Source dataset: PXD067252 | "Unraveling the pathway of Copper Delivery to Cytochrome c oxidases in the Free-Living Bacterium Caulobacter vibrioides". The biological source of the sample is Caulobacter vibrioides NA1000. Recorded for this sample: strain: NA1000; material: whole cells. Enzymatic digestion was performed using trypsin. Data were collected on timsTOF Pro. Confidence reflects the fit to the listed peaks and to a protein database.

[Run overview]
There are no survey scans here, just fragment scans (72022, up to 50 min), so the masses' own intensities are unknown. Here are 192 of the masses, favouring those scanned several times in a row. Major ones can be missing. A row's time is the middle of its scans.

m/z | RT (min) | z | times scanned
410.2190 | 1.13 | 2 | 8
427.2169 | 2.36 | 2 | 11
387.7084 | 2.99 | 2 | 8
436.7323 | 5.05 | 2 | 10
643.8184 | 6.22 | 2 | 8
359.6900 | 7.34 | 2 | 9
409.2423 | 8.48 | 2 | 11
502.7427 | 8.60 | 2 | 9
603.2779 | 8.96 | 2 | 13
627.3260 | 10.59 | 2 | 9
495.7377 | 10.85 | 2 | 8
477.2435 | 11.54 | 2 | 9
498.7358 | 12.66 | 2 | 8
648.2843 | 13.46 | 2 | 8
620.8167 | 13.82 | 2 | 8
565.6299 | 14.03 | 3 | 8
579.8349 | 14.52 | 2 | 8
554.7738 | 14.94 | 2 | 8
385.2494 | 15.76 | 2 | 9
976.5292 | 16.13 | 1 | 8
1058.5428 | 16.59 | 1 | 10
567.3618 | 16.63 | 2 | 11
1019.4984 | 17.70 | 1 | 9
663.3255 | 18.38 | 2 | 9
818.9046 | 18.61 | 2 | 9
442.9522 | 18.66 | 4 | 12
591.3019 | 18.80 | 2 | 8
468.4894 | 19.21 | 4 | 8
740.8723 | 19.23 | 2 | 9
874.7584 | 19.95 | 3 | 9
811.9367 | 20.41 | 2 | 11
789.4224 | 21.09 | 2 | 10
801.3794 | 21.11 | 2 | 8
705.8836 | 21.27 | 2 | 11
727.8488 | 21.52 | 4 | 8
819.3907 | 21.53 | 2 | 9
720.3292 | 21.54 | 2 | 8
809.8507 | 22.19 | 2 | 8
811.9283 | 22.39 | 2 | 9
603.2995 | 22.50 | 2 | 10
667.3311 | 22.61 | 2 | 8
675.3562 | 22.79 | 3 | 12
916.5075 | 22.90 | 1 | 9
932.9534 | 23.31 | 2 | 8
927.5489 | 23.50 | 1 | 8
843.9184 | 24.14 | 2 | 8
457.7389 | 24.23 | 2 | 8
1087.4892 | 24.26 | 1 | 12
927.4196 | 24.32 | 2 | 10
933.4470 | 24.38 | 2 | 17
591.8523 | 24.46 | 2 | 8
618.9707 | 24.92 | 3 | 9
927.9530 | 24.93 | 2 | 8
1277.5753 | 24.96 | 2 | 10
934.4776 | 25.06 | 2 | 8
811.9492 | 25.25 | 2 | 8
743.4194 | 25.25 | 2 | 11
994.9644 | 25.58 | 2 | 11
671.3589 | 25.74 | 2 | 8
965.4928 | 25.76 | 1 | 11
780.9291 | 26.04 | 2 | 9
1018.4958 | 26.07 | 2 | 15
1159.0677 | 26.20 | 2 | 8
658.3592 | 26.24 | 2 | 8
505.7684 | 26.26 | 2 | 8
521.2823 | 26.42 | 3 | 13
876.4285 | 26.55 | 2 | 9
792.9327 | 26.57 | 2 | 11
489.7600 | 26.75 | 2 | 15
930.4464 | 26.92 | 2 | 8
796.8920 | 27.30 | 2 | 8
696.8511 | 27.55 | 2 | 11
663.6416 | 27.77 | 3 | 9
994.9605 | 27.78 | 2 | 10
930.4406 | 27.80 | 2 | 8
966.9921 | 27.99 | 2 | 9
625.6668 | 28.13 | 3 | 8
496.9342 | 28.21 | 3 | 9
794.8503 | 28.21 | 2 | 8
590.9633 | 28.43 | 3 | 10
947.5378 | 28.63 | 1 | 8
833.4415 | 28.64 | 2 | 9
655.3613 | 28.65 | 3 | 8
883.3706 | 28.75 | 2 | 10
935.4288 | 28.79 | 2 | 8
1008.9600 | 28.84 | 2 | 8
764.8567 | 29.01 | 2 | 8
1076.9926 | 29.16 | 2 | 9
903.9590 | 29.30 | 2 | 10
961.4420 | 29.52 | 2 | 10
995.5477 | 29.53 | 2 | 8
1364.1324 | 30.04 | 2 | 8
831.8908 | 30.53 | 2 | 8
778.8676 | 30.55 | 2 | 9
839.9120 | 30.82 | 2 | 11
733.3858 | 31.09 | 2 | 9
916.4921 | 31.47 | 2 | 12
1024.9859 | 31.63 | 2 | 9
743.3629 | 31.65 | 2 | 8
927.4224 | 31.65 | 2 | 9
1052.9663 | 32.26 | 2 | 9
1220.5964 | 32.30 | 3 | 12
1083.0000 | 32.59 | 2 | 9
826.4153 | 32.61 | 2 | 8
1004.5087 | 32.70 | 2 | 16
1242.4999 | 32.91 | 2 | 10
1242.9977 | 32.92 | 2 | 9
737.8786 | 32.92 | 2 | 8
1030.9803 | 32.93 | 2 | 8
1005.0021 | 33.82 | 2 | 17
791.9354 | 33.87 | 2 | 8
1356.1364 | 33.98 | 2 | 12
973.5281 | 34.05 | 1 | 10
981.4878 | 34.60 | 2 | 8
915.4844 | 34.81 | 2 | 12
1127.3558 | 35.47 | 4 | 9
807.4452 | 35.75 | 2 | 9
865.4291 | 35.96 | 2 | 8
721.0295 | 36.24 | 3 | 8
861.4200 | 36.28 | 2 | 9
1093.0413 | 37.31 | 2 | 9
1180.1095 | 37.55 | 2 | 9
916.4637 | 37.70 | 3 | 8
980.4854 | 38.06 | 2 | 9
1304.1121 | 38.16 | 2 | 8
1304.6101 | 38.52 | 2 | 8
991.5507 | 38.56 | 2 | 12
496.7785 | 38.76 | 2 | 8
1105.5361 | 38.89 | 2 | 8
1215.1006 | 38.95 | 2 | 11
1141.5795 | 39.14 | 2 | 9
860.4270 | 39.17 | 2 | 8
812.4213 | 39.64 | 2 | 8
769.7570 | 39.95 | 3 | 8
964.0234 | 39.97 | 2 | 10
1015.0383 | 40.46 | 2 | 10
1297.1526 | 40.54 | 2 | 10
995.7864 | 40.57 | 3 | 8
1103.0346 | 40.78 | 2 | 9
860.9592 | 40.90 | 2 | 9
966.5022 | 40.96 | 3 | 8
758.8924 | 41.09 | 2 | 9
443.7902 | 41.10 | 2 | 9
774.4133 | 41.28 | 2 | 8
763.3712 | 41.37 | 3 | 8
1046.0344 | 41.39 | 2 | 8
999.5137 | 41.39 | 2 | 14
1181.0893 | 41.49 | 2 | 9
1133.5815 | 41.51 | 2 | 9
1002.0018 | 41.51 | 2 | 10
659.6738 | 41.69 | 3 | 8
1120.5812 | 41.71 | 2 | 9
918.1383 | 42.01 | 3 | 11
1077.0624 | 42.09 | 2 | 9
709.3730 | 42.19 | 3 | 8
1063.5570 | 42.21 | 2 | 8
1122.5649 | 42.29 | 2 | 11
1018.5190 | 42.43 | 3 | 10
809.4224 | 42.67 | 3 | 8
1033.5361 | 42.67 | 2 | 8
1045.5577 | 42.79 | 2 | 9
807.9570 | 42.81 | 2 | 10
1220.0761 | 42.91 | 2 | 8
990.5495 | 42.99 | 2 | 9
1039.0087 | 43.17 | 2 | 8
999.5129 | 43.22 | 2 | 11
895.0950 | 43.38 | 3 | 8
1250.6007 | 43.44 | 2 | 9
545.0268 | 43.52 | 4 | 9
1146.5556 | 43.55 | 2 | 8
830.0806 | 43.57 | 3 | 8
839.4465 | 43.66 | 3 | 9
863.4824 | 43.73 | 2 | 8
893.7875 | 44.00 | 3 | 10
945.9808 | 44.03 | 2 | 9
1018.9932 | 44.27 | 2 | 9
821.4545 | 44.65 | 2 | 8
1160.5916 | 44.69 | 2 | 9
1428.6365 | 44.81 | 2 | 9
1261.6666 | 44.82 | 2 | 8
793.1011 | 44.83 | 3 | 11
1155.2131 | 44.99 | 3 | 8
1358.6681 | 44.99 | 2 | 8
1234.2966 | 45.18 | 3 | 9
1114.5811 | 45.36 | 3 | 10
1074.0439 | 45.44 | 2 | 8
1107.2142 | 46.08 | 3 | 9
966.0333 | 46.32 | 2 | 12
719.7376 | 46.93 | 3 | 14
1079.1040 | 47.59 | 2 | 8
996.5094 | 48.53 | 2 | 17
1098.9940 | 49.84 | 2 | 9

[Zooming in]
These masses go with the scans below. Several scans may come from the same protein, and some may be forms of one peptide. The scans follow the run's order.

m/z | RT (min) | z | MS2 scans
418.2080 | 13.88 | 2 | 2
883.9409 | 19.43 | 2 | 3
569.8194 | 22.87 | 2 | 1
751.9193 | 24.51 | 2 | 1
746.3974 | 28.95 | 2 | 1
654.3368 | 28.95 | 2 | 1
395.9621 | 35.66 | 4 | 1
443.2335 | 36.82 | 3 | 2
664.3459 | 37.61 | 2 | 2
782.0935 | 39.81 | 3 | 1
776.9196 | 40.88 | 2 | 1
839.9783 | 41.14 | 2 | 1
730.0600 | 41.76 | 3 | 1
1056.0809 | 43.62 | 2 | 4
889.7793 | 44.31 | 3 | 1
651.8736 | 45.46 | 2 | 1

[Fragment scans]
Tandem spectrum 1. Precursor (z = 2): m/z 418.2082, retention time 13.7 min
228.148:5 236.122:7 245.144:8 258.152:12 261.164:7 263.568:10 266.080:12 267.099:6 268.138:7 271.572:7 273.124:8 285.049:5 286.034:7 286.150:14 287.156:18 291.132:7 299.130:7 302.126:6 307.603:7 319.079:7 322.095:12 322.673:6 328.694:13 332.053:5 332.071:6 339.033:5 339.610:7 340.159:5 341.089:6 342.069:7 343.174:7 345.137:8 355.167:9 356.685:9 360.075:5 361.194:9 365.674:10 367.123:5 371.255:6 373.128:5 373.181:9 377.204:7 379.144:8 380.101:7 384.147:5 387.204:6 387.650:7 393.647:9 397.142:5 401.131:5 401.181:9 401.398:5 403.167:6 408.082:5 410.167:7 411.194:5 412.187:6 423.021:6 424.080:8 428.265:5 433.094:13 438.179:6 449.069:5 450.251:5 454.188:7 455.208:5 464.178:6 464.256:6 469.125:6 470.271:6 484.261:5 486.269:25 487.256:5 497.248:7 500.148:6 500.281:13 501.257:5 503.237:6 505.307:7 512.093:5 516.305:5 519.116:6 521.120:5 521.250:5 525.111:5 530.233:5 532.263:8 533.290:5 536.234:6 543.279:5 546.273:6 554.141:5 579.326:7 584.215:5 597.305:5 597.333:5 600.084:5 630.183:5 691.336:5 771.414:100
Candidates: unassigned

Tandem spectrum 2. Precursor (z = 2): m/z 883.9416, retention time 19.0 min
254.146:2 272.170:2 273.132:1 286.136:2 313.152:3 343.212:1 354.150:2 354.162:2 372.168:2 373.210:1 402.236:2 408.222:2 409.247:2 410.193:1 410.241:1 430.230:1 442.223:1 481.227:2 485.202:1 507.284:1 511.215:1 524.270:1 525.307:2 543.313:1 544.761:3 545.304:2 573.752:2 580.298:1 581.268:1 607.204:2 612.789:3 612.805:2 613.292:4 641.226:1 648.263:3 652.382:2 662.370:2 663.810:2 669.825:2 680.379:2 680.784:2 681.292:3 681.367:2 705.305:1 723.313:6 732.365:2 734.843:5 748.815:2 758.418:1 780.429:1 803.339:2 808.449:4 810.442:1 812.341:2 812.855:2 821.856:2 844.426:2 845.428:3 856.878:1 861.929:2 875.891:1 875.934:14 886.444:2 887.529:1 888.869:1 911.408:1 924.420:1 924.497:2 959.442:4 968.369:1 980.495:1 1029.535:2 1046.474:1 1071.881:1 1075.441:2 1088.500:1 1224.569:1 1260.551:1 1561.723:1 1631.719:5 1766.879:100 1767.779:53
Candidates:
* GTAVTLHQN[+0.9840]GQNTTAPR - favoured
Source protein: Beta-lactamase family protein (CCNA_03603, A0A0H3CDJ1), if the peptide is right
Labelled peaks:
y2 272.170
y3 343.212
a5 402.236
b5 430.230
b6-H2O 525.307
b6 543.313
y5 545.304
y11++ 612.789
y11++ iso1 613.292
b7 680.379
y8 844.426
y9 959.442
y11 1224.569
precursor 1766.879

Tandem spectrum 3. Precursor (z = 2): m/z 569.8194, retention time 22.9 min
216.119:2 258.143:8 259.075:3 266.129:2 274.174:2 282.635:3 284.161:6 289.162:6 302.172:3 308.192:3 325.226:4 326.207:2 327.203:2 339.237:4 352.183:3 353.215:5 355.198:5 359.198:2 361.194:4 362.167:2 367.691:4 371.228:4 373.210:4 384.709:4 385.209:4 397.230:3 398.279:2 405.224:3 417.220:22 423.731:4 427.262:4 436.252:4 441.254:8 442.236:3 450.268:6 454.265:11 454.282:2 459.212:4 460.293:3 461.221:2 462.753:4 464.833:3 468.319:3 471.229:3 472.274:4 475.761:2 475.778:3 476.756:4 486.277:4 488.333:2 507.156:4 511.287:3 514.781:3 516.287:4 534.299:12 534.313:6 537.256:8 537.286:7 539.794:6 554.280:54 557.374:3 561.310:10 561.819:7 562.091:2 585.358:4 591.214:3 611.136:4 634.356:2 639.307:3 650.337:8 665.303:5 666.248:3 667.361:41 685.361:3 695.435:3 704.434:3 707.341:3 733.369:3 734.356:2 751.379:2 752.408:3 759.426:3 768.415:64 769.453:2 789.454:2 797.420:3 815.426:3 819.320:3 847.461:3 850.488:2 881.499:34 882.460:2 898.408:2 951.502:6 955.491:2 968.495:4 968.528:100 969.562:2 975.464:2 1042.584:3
Candidates:
* AVSLTLHQGGR - secure
Source protein: Beta-lactamase family protein (CCNA_03603, A0A0H3CDJ1)
Labelled peaks:
b3 258.143
int. SLT-H2O 284.161
y3 289.162
int. SLT 302.172
b4-H2O 353.215
b4 371.228
y7++ 384.709
y4 417.220
y8++ 441.254
b5-H2O 454.265
b5 472.274
y9-H2O++ 475.761
y10++ 534.299
y5-NH3 537.256
y5 554.280
precursor-NH3++ 561.310
b6 585.358
y6-NH3 650.337
y6 667.361
y7-NH3 751.379
y7 768.415
b8 850.488
y8 881.499
y9-NH3 951.502
y9 968.528

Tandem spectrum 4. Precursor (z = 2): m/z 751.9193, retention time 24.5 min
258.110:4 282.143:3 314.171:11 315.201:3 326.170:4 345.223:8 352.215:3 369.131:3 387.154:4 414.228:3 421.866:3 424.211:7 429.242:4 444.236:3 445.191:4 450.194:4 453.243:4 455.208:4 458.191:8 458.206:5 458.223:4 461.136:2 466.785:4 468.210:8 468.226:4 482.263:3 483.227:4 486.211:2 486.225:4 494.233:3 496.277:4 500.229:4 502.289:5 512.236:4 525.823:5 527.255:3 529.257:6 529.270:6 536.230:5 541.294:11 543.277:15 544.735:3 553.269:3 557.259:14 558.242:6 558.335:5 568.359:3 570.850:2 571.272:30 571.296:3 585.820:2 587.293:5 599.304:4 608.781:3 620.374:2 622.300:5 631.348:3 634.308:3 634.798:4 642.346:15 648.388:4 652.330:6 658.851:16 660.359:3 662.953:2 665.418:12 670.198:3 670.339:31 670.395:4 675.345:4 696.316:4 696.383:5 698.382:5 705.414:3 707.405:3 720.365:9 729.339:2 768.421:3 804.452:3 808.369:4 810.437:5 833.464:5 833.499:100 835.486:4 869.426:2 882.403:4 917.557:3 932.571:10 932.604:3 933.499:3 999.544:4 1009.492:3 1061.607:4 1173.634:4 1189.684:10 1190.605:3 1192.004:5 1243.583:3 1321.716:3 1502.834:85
Candidates:
* LAEGAEVPAPPRPAK - secure
Source protein: Beta-lactamase family protein (CCNA_03603, A0A0H3CDJ1)
Labelled peaks:
int. AEG 258.110
b3 314.171
y3 315.201
int. EVP 326.170
int. EGAE 387.154
b5-H2O 424.211
y9++ 466.785
a6 543.277
b6-H2O 553.269
y5 568.359
b6 571.272
b12-H2O++ 585.820
a7 642.346
y6-NH3 648.388
b7-H2O 652.330
y6 665.418
b7 670.339
y8 833.499
y9 932.571
y10 1061.607
y12 1189.684
precursor 1502.834

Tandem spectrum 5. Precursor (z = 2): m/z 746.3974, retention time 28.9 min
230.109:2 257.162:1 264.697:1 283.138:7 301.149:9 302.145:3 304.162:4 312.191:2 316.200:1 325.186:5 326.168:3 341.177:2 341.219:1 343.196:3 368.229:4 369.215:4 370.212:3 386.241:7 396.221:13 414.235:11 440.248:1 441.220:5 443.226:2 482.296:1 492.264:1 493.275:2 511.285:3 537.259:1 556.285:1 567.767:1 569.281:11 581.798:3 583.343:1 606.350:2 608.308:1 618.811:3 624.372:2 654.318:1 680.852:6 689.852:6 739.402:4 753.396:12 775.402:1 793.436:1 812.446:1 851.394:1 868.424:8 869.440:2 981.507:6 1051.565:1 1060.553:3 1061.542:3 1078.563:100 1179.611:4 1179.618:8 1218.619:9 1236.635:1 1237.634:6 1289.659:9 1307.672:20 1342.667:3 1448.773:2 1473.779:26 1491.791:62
Candidates:
* IAAGTPIDAIQHER - secure
Source protein: LexA repressor (lexA, Q9A724)
Labelled peaks:
int. AAGT 301.149
y2 304.162
int. TPI 312.191
int. GTPI 369.215
a5 386.241
b5-H2O 396.221
b5 414.235
y3 441.220
b6-H2O 493.275
b6 511.285
y4 569.281
y10-NH3++ 581.798
b7-H2O 606.350
y11++ 618.811
b7 624.372
y13-H2O++ 680.852
y13++ 689.852
b8 739.402
y6 753.396
y7-NH3 851.394
y7 868.424
y8 981.507
b11 1051.565
y9-H2O 1060.553
y9-NH3 1061.542
y9 1078.563
y10 1179.611
y11-H2O 1218.619
y11 1236.635
y12-H2O 1289.659
y12 1307.672
precursor 1491.791

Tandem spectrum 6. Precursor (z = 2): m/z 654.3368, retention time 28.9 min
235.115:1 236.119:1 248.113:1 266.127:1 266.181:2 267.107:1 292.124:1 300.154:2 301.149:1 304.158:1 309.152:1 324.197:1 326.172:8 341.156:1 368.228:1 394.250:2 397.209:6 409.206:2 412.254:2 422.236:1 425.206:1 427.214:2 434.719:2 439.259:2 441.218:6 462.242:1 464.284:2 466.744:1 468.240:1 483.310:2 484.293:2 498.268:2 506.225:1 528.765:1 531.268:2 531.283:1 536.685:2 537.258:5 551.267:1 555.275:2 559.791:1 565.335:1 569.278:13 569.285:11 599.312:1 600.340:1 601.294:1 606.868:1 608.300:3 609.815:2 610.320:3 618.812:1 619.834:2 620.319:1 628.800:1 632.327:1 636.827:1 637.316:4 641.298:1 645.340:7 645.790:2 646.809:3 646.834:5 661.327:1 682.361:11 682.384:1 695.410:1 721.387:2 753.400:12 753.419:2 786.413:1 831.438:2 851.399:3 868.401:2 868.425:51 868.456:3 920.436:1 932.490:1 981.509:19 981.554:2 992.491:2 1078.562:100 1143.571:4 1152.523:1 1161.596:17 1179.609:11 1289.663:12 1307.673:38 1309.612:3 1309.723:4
Relative to scan 5, the neutral mass is about 184.12 Da lighter. Shared peaks include scan 5's y3, y4, y6, y7, y8, y9, y10 and y11++. Shifted by that mass: scan 5's b8 to 555.275 (b6 here).
Candidates:
* AGTPIDAIQHER - secure
Source protein: LexA repressor (lexA, Q9A724)
Labelled peaks:
int. HE 267.107
int. IDA 300.154
y2 304.158
b4-H2O 309.152
int. PID 326.172
int. PIDA 397.209
b5-H2O 422.236
y7++ 434.719
y3 441.218
y9-NH3++ 531.268
y4-H2O 551.267
b6 555.275
y4 569.278
b7-H2O 608.300
y11-H2O++ 609.815
y11++ 618.812
y5 682.361
b8-H2O 721.387
y6 753.400
y7-NH3 851.399
y7 868.425
y8 981.509
y9 1078.562
y10-H2O 1161.596
y10 1179.609
precursor 1307.673

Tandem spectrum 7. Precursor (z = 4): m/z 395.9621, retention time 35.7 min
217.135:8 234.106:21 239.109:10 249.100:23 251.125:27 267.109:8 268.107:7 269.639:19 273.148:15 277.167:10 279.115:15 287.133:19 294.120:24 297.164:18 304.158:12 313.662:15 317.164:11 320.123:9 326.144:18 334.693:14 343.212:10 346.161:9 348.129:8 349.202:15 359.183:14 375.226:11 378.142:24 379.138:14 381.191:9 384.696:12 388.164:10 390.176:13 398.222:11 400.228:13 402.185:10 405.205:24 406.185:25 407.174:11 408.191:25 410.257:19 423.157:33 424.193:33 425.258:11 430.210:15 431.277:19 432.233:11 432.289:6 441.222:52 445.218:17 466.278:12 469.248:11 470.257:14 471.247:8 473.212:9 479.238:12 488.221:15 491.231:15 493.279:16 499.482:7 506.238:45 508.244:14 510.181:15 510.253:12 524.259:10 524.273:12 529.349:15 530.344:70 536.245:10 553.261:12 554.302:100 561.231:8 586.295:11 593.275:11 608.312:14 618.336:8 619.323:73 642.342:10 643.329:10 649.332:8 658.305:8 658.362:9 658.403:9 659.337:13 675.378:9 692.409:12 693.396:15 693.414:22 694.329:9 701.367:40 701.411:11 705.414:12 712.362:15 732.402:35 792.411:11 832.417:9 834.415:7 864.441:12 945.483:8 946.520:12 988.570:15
Candidates:
* KQHELLMFIHER - secure
Source protein: LexA repressor (lexA, Q9A724)
Labelled peaks:
y2-NH3 287.133
y2 304.158
b6++ 375.226
y6-NH3++ 408.191
y3-NH3 424.193
b7-NH3++ 432.233
y3 441.222
b4-NH3 506.238
y4 554.302
b5-H2O 618.336
b5-NH3 619.323
y5 701.367
b6-NH3 732.402
y6 832.417
y7 945.483

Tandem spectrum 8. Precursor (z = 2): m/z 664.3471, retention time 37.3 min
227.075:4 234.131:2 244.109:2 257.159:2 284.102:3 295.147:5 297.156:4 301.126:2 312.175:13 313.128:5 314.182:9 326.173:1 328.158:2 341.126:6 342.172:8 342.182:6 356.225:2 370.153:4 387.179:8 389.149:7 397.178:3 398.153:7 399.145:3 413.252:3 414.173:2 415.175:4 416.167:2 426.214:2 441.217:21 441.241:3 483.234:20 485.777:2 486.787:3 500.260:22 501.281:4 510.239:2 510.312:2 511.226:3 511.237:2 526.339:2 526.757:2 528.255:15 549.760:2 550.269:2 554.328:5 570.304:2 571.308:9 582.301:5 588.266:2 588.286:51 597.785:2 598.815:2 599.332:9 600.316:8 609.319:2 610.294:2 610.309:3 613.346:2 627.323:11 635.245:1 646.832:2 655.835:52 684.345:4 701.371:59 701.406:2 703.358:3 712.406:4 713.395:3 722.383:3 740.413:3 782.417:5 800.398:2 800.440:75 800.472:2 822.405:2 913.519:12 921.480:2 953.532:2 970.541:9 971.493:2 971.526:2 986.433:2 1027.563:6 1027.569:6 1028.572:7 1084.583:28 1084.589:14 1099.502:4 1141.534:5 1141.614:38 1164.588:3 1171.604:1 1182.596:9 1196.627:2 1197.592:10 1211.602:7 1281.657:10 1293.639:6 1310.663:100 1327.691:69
Candidates:
* WGGGGIVLFEHR - secure
Source protein: Beta/gamma crystallin family protein (CCNA_01075, A0A0H3C5H4)
Labelled peaks:
b2 244.109
y2-NH3 295.147
b3 301.126
y2 312.175
a5 387.179
int. FEH 414.173
b5 415.175
y3 441.217
y8++ 485.777
a6 500.260
b6-H2O 510.239
b6 528.255
y11++ 571.308
y4 588.286
a7 599.332
b7-H2O 609.319
b7 627.323
precursor-NH3++ 655.835
y5-NH3 684.345
y5 701.371
b8 740.413
y6-H2O 782.417
y6 800.440
y7 913.519
y8-NH3 953.532
y8 970.541
y9 1027.569
y9 iso1 1028.572
y10 1084.589
y11 1141.614
precursor 1327.691

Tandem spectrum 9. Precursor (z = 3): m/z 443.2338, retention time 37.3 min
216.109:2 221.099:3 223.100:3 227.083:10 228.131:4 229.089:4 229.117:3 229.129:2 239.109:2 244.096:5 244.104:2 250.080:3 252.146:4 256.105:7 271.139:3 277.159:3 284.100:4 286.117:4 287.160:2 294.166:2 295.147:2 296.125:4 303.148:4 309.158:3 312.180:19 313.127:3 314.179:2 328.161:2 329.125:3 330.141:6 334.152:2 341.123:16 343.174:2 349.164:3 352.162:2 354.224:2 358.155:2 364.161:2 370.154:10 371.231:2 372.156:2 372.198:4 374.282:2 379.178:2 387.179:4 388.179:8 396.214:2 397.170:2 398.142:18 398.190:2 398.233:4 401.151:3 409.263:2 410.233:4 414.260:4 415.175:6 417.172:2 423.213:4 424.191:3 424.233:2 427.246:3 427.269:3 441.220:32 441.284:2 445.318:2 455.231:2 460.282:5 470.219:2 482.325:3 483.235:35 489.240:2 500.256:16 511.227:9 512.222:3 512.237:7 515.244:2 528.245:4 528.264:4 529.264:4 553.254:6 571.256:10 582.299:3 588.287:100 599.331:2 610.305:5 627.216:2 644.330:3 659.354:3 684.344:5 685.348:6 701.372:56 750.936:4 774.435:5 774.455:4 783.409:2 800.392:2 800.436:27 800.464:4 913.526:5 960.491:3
The same neutral mass as scan 8, at another charge and at about the same time. Recurring here: scan 8's b5, b6, y2, y3, y4, y5, y6 and y7.
Candidates:
* WGGGGIVLFEHR - secure
Source protein: Beta/gamma crystallin family protein (CCNA_01075, A0A0H3C5H4)
Labelled peaks:
a2 216.109
b2 244.104
y2-H2O 294.166
y2-NH3 295.147
y2 312.180
b4 358.155
a5 387.179
b5 415.175
y3-H2O 423.213
y3-NH3 424.191
y3 441.220
b6 528.264
y4-NH3 571.256
y4 588.287
y5-NH3 684.344
y5 701.372
y6-NH3 783.409
y6 800.436
y7 913.526

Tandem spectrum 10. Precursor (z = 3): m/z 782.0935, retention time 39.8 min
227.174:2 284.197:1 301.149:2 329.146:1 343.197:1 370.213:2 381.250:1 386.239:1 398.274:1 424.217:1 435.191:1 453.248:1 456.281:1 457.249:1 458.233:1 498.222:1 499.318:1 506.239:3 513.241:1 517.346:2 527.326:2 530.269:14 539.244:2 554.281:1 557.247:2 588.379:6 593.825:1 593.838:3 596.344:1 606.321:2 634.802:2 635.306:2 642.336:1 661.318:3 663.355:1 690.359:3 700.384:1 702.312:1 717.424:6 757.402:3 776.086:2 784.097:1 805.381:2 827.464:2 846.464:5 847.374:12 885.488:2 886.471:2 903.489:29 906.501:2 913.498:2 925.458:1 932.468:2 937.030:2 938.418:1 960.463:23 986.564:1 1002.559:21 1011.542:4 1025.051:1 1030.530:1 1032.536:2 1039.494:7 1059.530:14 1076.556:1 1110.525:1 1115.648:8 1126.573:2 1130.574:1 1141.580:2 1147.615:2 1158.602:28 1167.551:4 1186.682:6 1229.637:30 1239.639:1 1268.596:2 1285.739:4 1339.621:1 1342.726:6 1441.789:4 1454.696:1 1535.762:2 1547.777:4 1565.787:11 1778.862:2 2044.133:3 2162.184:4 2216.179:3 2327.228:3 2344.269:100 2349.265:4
Candidates:
* KGDTATSGEIVVALVGEEATLKR - secure
Source protein: LexA repressor (lexA, Q9A724)
Labelled peaks:
int. VAL 284.197
b3 301.149
y4 517.346
b11++ 530.269
y5 588.379
y11++ 593.838
b13-H2O++ 606.321
b7 661.318
b14-NH3++ 663.355
y6 717.424
precursor-H2O+++ 776.086
y7 846.464
b9 847.374
y8-H2O 885.488
y8-NH3 886.471
y8 903.489
a10 932.468
b10 960.463
y9 1002.559
b11 1059.530
y10 1115.648
b12-NH3 1141.580
b12 1158.602
y11 1186.682
b13 1229.637
y12 1285.739
b14 1342.726
b15 1441.789
y20 2044.133
y22 2216.179
precursor 2344.269

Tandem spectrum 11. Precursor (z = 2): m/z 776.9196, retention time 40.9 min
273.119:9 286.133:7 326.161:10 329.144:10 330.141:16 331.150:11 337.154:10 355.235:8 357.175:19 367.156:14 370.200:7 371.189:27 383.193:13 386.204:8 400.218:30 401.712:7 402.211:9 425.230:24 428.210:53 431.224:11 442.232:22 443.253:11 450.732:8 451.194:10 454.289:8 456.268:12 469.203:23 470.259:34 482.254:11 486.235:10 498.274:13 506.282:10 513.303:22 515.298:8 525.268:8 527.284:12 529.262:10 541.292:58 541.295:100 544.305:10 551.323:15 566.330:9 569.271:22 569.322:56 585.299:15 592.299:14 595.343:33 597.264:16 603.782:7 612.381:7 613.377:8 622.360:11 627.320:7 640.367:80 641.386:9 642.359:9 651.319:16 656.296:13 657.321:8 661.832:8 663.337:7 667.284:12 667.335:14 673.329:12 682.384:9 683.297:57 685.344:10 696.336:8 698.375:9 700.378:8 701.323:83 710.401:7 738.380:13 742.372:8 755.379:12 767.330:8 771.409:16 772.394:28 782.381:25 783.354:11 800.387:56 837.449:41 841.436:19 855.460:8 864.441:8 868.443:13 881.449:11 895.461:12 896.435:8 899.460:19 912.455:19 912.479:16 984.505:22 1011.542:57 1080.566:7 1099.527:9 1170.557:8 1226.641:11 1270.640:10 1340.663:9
Candidates: no peptide assigned

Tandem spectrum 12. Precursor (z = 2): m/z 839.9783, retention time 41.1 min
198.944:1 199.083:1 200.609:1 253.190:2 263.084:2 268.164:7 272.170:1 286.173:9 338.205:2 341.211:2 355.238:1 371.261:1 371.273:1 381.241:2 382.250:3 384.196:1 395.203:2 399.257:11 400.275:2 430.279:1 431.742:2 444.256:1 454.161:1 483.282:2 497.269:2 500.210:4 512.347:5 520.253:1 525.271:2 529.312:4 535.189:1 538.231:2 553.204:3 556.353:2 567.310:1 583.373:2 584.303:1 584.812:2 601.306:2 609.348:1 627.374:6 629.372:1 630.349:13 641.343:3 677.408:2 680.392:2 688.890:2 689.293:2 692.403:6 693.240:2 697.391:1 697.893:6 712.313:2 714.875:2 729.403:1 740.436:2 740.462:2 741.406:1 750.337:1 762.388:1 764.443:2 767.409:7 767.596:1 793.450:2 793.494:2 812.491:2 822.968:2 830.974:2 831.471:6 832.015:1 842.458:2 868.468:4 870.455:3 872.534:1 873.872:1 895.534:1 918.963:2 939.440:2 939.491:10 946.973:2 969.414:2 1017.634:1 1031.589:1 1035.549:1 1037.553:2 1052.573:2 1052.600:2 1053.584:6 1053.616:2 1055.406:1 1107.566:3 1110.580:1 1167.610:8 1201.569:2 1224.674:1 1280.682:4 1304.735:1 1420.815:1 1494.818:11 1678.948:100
Candidates:
* AITLIDLATHTSGLPR - probable
* AITLLDLATHTSGLPR - outside chance
I/L variants: identical fragment masses.
Source protein: Beta-lactamase family protein (CCNA_03603, A0A0H3CDJ1)
Labelled peaks (first sequence):
b3-H2O 268.164
y2 272.170
b3 286.173
a4 371.261
b4-H2O 381.241
b4 399.257
b5 512.347
y5 529.312
y11++ 584.303
b6-H2O 609.348
b6 627.374
y6 630.349
y13-NH3++ 688.890
y13++ 697.391
b7 740.462
y7 767.409
precursor-H2O++ 830.974
precursor-NH3++ 831.471
y8 868.468
y9 939.491
b10-H2O 1031.589
y10-NH3 1035.549
y10 1052.573
y11 1167.610
y12 1280.682
y14 1494.818

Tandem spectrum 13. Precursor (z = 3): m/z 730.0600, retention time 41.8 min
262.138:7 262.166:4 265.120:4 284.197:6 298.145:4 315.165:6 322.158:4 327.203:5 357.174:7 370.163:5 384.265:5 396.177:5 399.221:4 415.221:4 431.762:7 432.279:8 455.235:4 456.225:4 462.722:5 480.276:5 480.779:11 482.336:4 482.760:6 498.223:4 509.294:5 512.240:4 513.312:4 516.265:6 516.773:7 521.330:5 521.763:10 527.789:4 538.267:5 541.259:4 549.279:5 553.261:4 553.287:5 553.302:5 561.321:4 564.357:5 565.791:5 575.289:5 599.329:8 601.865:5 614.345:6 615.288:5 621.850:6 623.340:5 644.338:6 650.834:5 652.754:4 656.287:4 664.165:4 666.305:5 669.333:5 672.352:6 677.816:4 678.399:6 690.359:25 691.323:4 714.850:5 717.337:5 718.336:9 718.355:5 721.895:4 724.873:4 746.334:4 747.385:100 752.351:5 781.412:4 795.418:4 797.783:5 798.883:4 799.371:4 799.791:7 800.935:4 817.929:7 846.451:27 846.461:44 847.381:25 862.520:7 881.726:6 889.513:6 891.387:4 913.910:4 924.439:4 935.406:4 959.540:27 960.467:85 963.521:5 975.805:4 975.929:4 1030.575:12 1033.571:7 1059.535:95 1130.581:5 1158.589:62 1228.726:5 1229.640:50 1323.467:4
Relative to scan 10, the neutral mass is about 156.10 Da lighter. Shared peaks include scan 10's b9, b10, b11, b12 and b13. Moved by the same mass: scan 10's y5 to 432.279 (y4 here), y6 to 561.321 (y5 here), y7 to 690.359 (y6 here), y8 to 747.385 (y7 here), y9 to 846.461 (y8 here).
Candidates:
* KGDTATSGEIVVALVGEEATLK - secure
Source protein: LexA repressor (lexA, Q9A724)
Labelled peaks:
int. VAL 284.197
b7-H2O++ 322.158
int. GEIV 399.221
y8-NH3++ 415.221
y4 432.279
y9++ 480.276
b11-NH3++ 521.763
y5 561.321
y6-H2O 672.352
y6 690.359
b8 718.336
y7 747.385
y8 846.461
b9 847.381
y9 959.540
b10 960.467
y10 1030.575
b11 1059.535
b12 1158.589
y12 1228.726
b13 1229.640

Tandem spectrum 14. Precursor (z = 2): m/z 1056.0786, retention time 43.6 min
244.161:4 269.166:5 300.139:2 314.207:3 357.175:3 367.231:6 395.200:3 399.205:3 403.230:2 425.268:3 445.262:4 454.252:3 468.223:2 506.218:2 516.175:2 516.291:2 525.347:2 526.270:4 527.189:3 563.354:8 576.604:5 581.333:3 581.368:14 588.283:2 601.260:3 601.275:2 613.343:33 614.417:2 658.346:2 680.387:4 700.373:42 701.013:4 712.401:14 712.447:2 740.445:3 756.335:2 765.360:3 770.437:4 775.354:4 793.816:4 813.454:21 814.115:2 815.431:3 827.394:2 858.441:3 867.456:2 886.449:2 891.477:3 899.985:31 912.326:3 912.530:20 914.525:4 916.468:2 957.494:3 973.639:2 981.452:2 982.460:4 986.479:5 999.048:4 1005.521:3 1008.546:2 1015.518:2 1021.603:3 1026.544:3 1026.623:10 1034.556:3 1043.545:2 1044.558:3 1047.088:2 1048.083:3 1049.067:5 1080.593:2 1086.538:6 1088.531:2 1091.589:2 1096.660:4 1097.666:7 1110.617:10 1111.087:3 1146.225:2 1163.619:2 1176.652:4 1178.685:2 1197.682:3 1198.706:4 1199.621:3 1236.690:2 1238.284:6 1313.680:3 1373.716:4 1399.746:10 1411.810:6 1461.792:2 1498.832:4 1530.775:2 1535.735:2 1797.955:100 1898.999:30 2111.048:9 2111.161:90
Candidates:
* VLTPLGMSDTAIVLSPAQAAR - secure
Source protein: Beta-lactamase family protein (CCNA_03603, A0A0H3CDJ1)
Labelled peaks:
b3 314.207
int. PLGM 399.205
y5 516.291
b6-H2O 563.354
b6 581.368
y6 613.343
y7 700.373
b7 712.401
y8 813.454
y9 912.530
b10 1015.518
precursor-H2O++ 1047.088
b11 1086.538
y11 1096.660
y12 1197.682
b12 1199.621
y14 1399.746
b14 1411.810
b15 1498.832
y15 1530.775
y18 1797.955
y19 1898.999
precursor 2111.161

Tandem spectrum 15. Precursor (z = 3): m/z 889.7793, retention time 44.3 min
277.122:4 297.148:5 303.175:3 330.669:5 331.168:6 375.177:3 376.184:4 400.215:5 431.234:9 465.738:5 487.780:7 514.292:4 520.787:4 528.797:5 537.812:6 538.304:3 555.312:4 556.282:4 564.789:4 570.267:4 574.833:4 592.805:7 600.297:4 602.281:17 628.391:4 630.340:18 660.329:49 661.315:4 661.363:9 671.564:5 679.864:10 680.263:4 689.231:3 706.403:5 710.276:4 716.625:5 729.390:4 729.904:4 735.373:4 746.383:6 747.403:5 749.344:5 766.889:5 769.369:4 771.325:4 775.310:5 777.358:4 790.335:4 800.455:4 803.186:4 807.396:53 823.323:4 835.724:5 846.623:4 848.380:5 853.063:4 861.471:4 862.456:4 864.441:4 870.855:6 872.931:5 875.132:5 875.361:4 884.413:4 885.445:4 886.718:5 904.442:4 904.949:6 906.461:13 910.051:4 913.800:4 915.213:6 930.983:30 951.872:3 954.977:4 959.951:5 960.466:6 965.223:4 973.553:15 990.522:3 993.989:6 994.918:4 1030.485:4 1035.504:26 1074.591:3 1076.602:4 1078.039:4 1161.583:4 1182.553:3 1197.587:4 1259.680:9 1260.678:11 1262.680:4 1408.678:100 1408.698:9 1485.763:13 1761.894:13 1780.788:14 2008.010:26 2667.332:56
Candidates:
* KGQSLFAQLTGQPEFEVFPESATR - probable
Source protein: Beta-lactamase family protein (CCNA_03603, A0A0H3CDJ1)
Labelled peaks:
y6++ 330.669
int. FEV 376.184
int. QLTG 400.215
b5 514.292
b10-H2O++ 528.797
int. PEFEV 602.281
b12++ 630.340
y6 660.329
b6 661.363
int. PEFEVF 749.344
y7 807.396
b16-NH3++ 872.931
y16++ 904.442
y16++ iso1 904.949
y8 906.461
b17++ 930.983
y17-NH3++ 959.951
b9 973.553
y9 1035.504
b10 1074.591
b12 1259.680
b12 iso1 1260.678
y12 1408.678
b14 1485.763
b16 1761.894
b18 2008.010
precursor 2667.332

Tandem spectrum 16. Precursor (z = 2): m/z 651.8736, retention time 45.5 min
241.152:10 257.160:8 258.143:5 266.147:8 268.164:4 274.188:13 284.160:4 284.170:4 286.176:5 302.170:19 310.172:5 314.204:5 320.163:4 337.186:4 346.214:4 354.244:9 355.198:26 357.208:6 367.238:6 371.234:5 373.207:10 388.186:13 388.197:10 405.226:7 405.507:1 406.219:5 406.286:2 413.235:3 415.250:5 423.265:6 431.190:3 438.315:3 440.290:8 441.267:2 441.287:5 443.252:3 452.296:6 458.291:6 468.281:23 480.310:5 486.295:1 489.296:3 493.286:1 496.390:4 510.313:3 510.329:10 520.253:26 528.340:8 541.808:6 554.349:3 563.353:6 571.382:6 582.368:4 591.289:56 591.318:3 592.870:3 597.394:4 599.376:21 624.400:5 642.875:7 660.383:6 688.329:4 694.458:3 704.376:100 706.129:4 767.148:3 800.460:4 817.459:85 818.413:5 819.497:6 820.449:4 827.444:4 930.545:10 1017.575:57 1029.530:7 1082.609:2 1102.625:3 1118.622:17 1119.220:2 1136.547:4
Candidates:
* ALTSLLLADMVR - secure
Source protein: Beta-lactamase family protein (CCNA_03603, A0A0H3CDJ1)
Labelled peaks:
y2-NH3 257.160
b3-H2O 268.164
y2 274.188
int. LTS-H2O 284.160
b3 286.176
int. LTS 302.170
b4-H2O 355.198
b4 373.207
y3-NH3 388.197
y3 405.226
b5-H2O 468.281
b5 486.295
y4 520.253
a6 571.382
y5 591.289
b6 599.376
precursor-H2O++ 642.875
b7-H2O 694.458
y6 704.376
y7 817.459
y8 930.545
y9 1017.575
y10 1118.622

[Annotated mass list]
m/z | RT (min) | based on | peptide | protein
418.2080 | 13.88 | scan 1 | not assigned | -
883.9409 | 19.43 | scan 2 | GTAVTLHQN[+0.9840]GQNTTAPR (uncertain) | Beta-lactamase family protein (A0A0H3CDJ1), if the peptide is right
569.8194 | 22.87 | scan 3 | AVSLTLHQGGR | Beta-lactamase family protein (A0A0H3CDJ1)
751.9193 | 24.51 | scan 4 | LAEGAEVPAPPRPAK | Beta-lactamase family protein (A0A0H3CDJ1)
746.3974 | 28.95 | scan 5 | IAAGTPIDAIQHER | lexA
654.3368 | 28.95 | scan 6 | AGTPIDAIQHER | lexA
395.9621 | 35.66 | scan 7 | KQHELLMFIHER | lexA
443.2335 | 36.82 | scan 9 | WGGGGIVLFEHR | Beta/gamma crystallin family protein (A0A0H3C5H4)
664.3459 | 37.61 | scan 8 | WGGGGIVLFEHR | Beta/gamma crystallin family protein (A0A0H3C5H4)
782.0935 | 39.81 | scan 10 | KGDTATSGEIVVALVGEEATLKR | lexA
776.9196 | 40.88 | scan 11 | not assigned | -
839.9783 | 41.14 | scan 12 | AITLIDLATHTSGLPR | Beta-lactamase family protein (A0A0H3CDJ1)
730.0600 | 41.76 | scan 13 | KGDTATSGEIVVALVGEEATLK | lexA
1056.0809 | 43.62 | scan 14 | VLTPLGMSDTAIVLSPAQAAR | Beta-lactamase family protein (A0A0H3CDJ1)
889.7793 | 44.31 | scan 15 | KGQSLFAQLTGQPEFEVFPESATR | Beta-lactamase family protein (A0A0H3CDJ1)
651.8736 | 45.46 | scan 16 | ALTSLLLADMVR | Beta-lactamase family protein (A0A0H3CDJ1)

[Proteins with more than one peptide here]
- Scans 3, 4, 12, 14, 15 and 16: 6 peptides of Beta-lactamase family protein (CCNA_03603, A0A0H3CDJ1). These scans cover residues 101-112, 139-154, 223-243, 471-485, 514-537 and 557-567 of its 575 residues. Scan 2 may belong here too.
- Scans 5, 6, 7, 10 and 13: 5 peptides of LexA repressor (lexA, Q9A724). These scans cover residues 5-16, 118-131 and 171-193 of its 234 residues.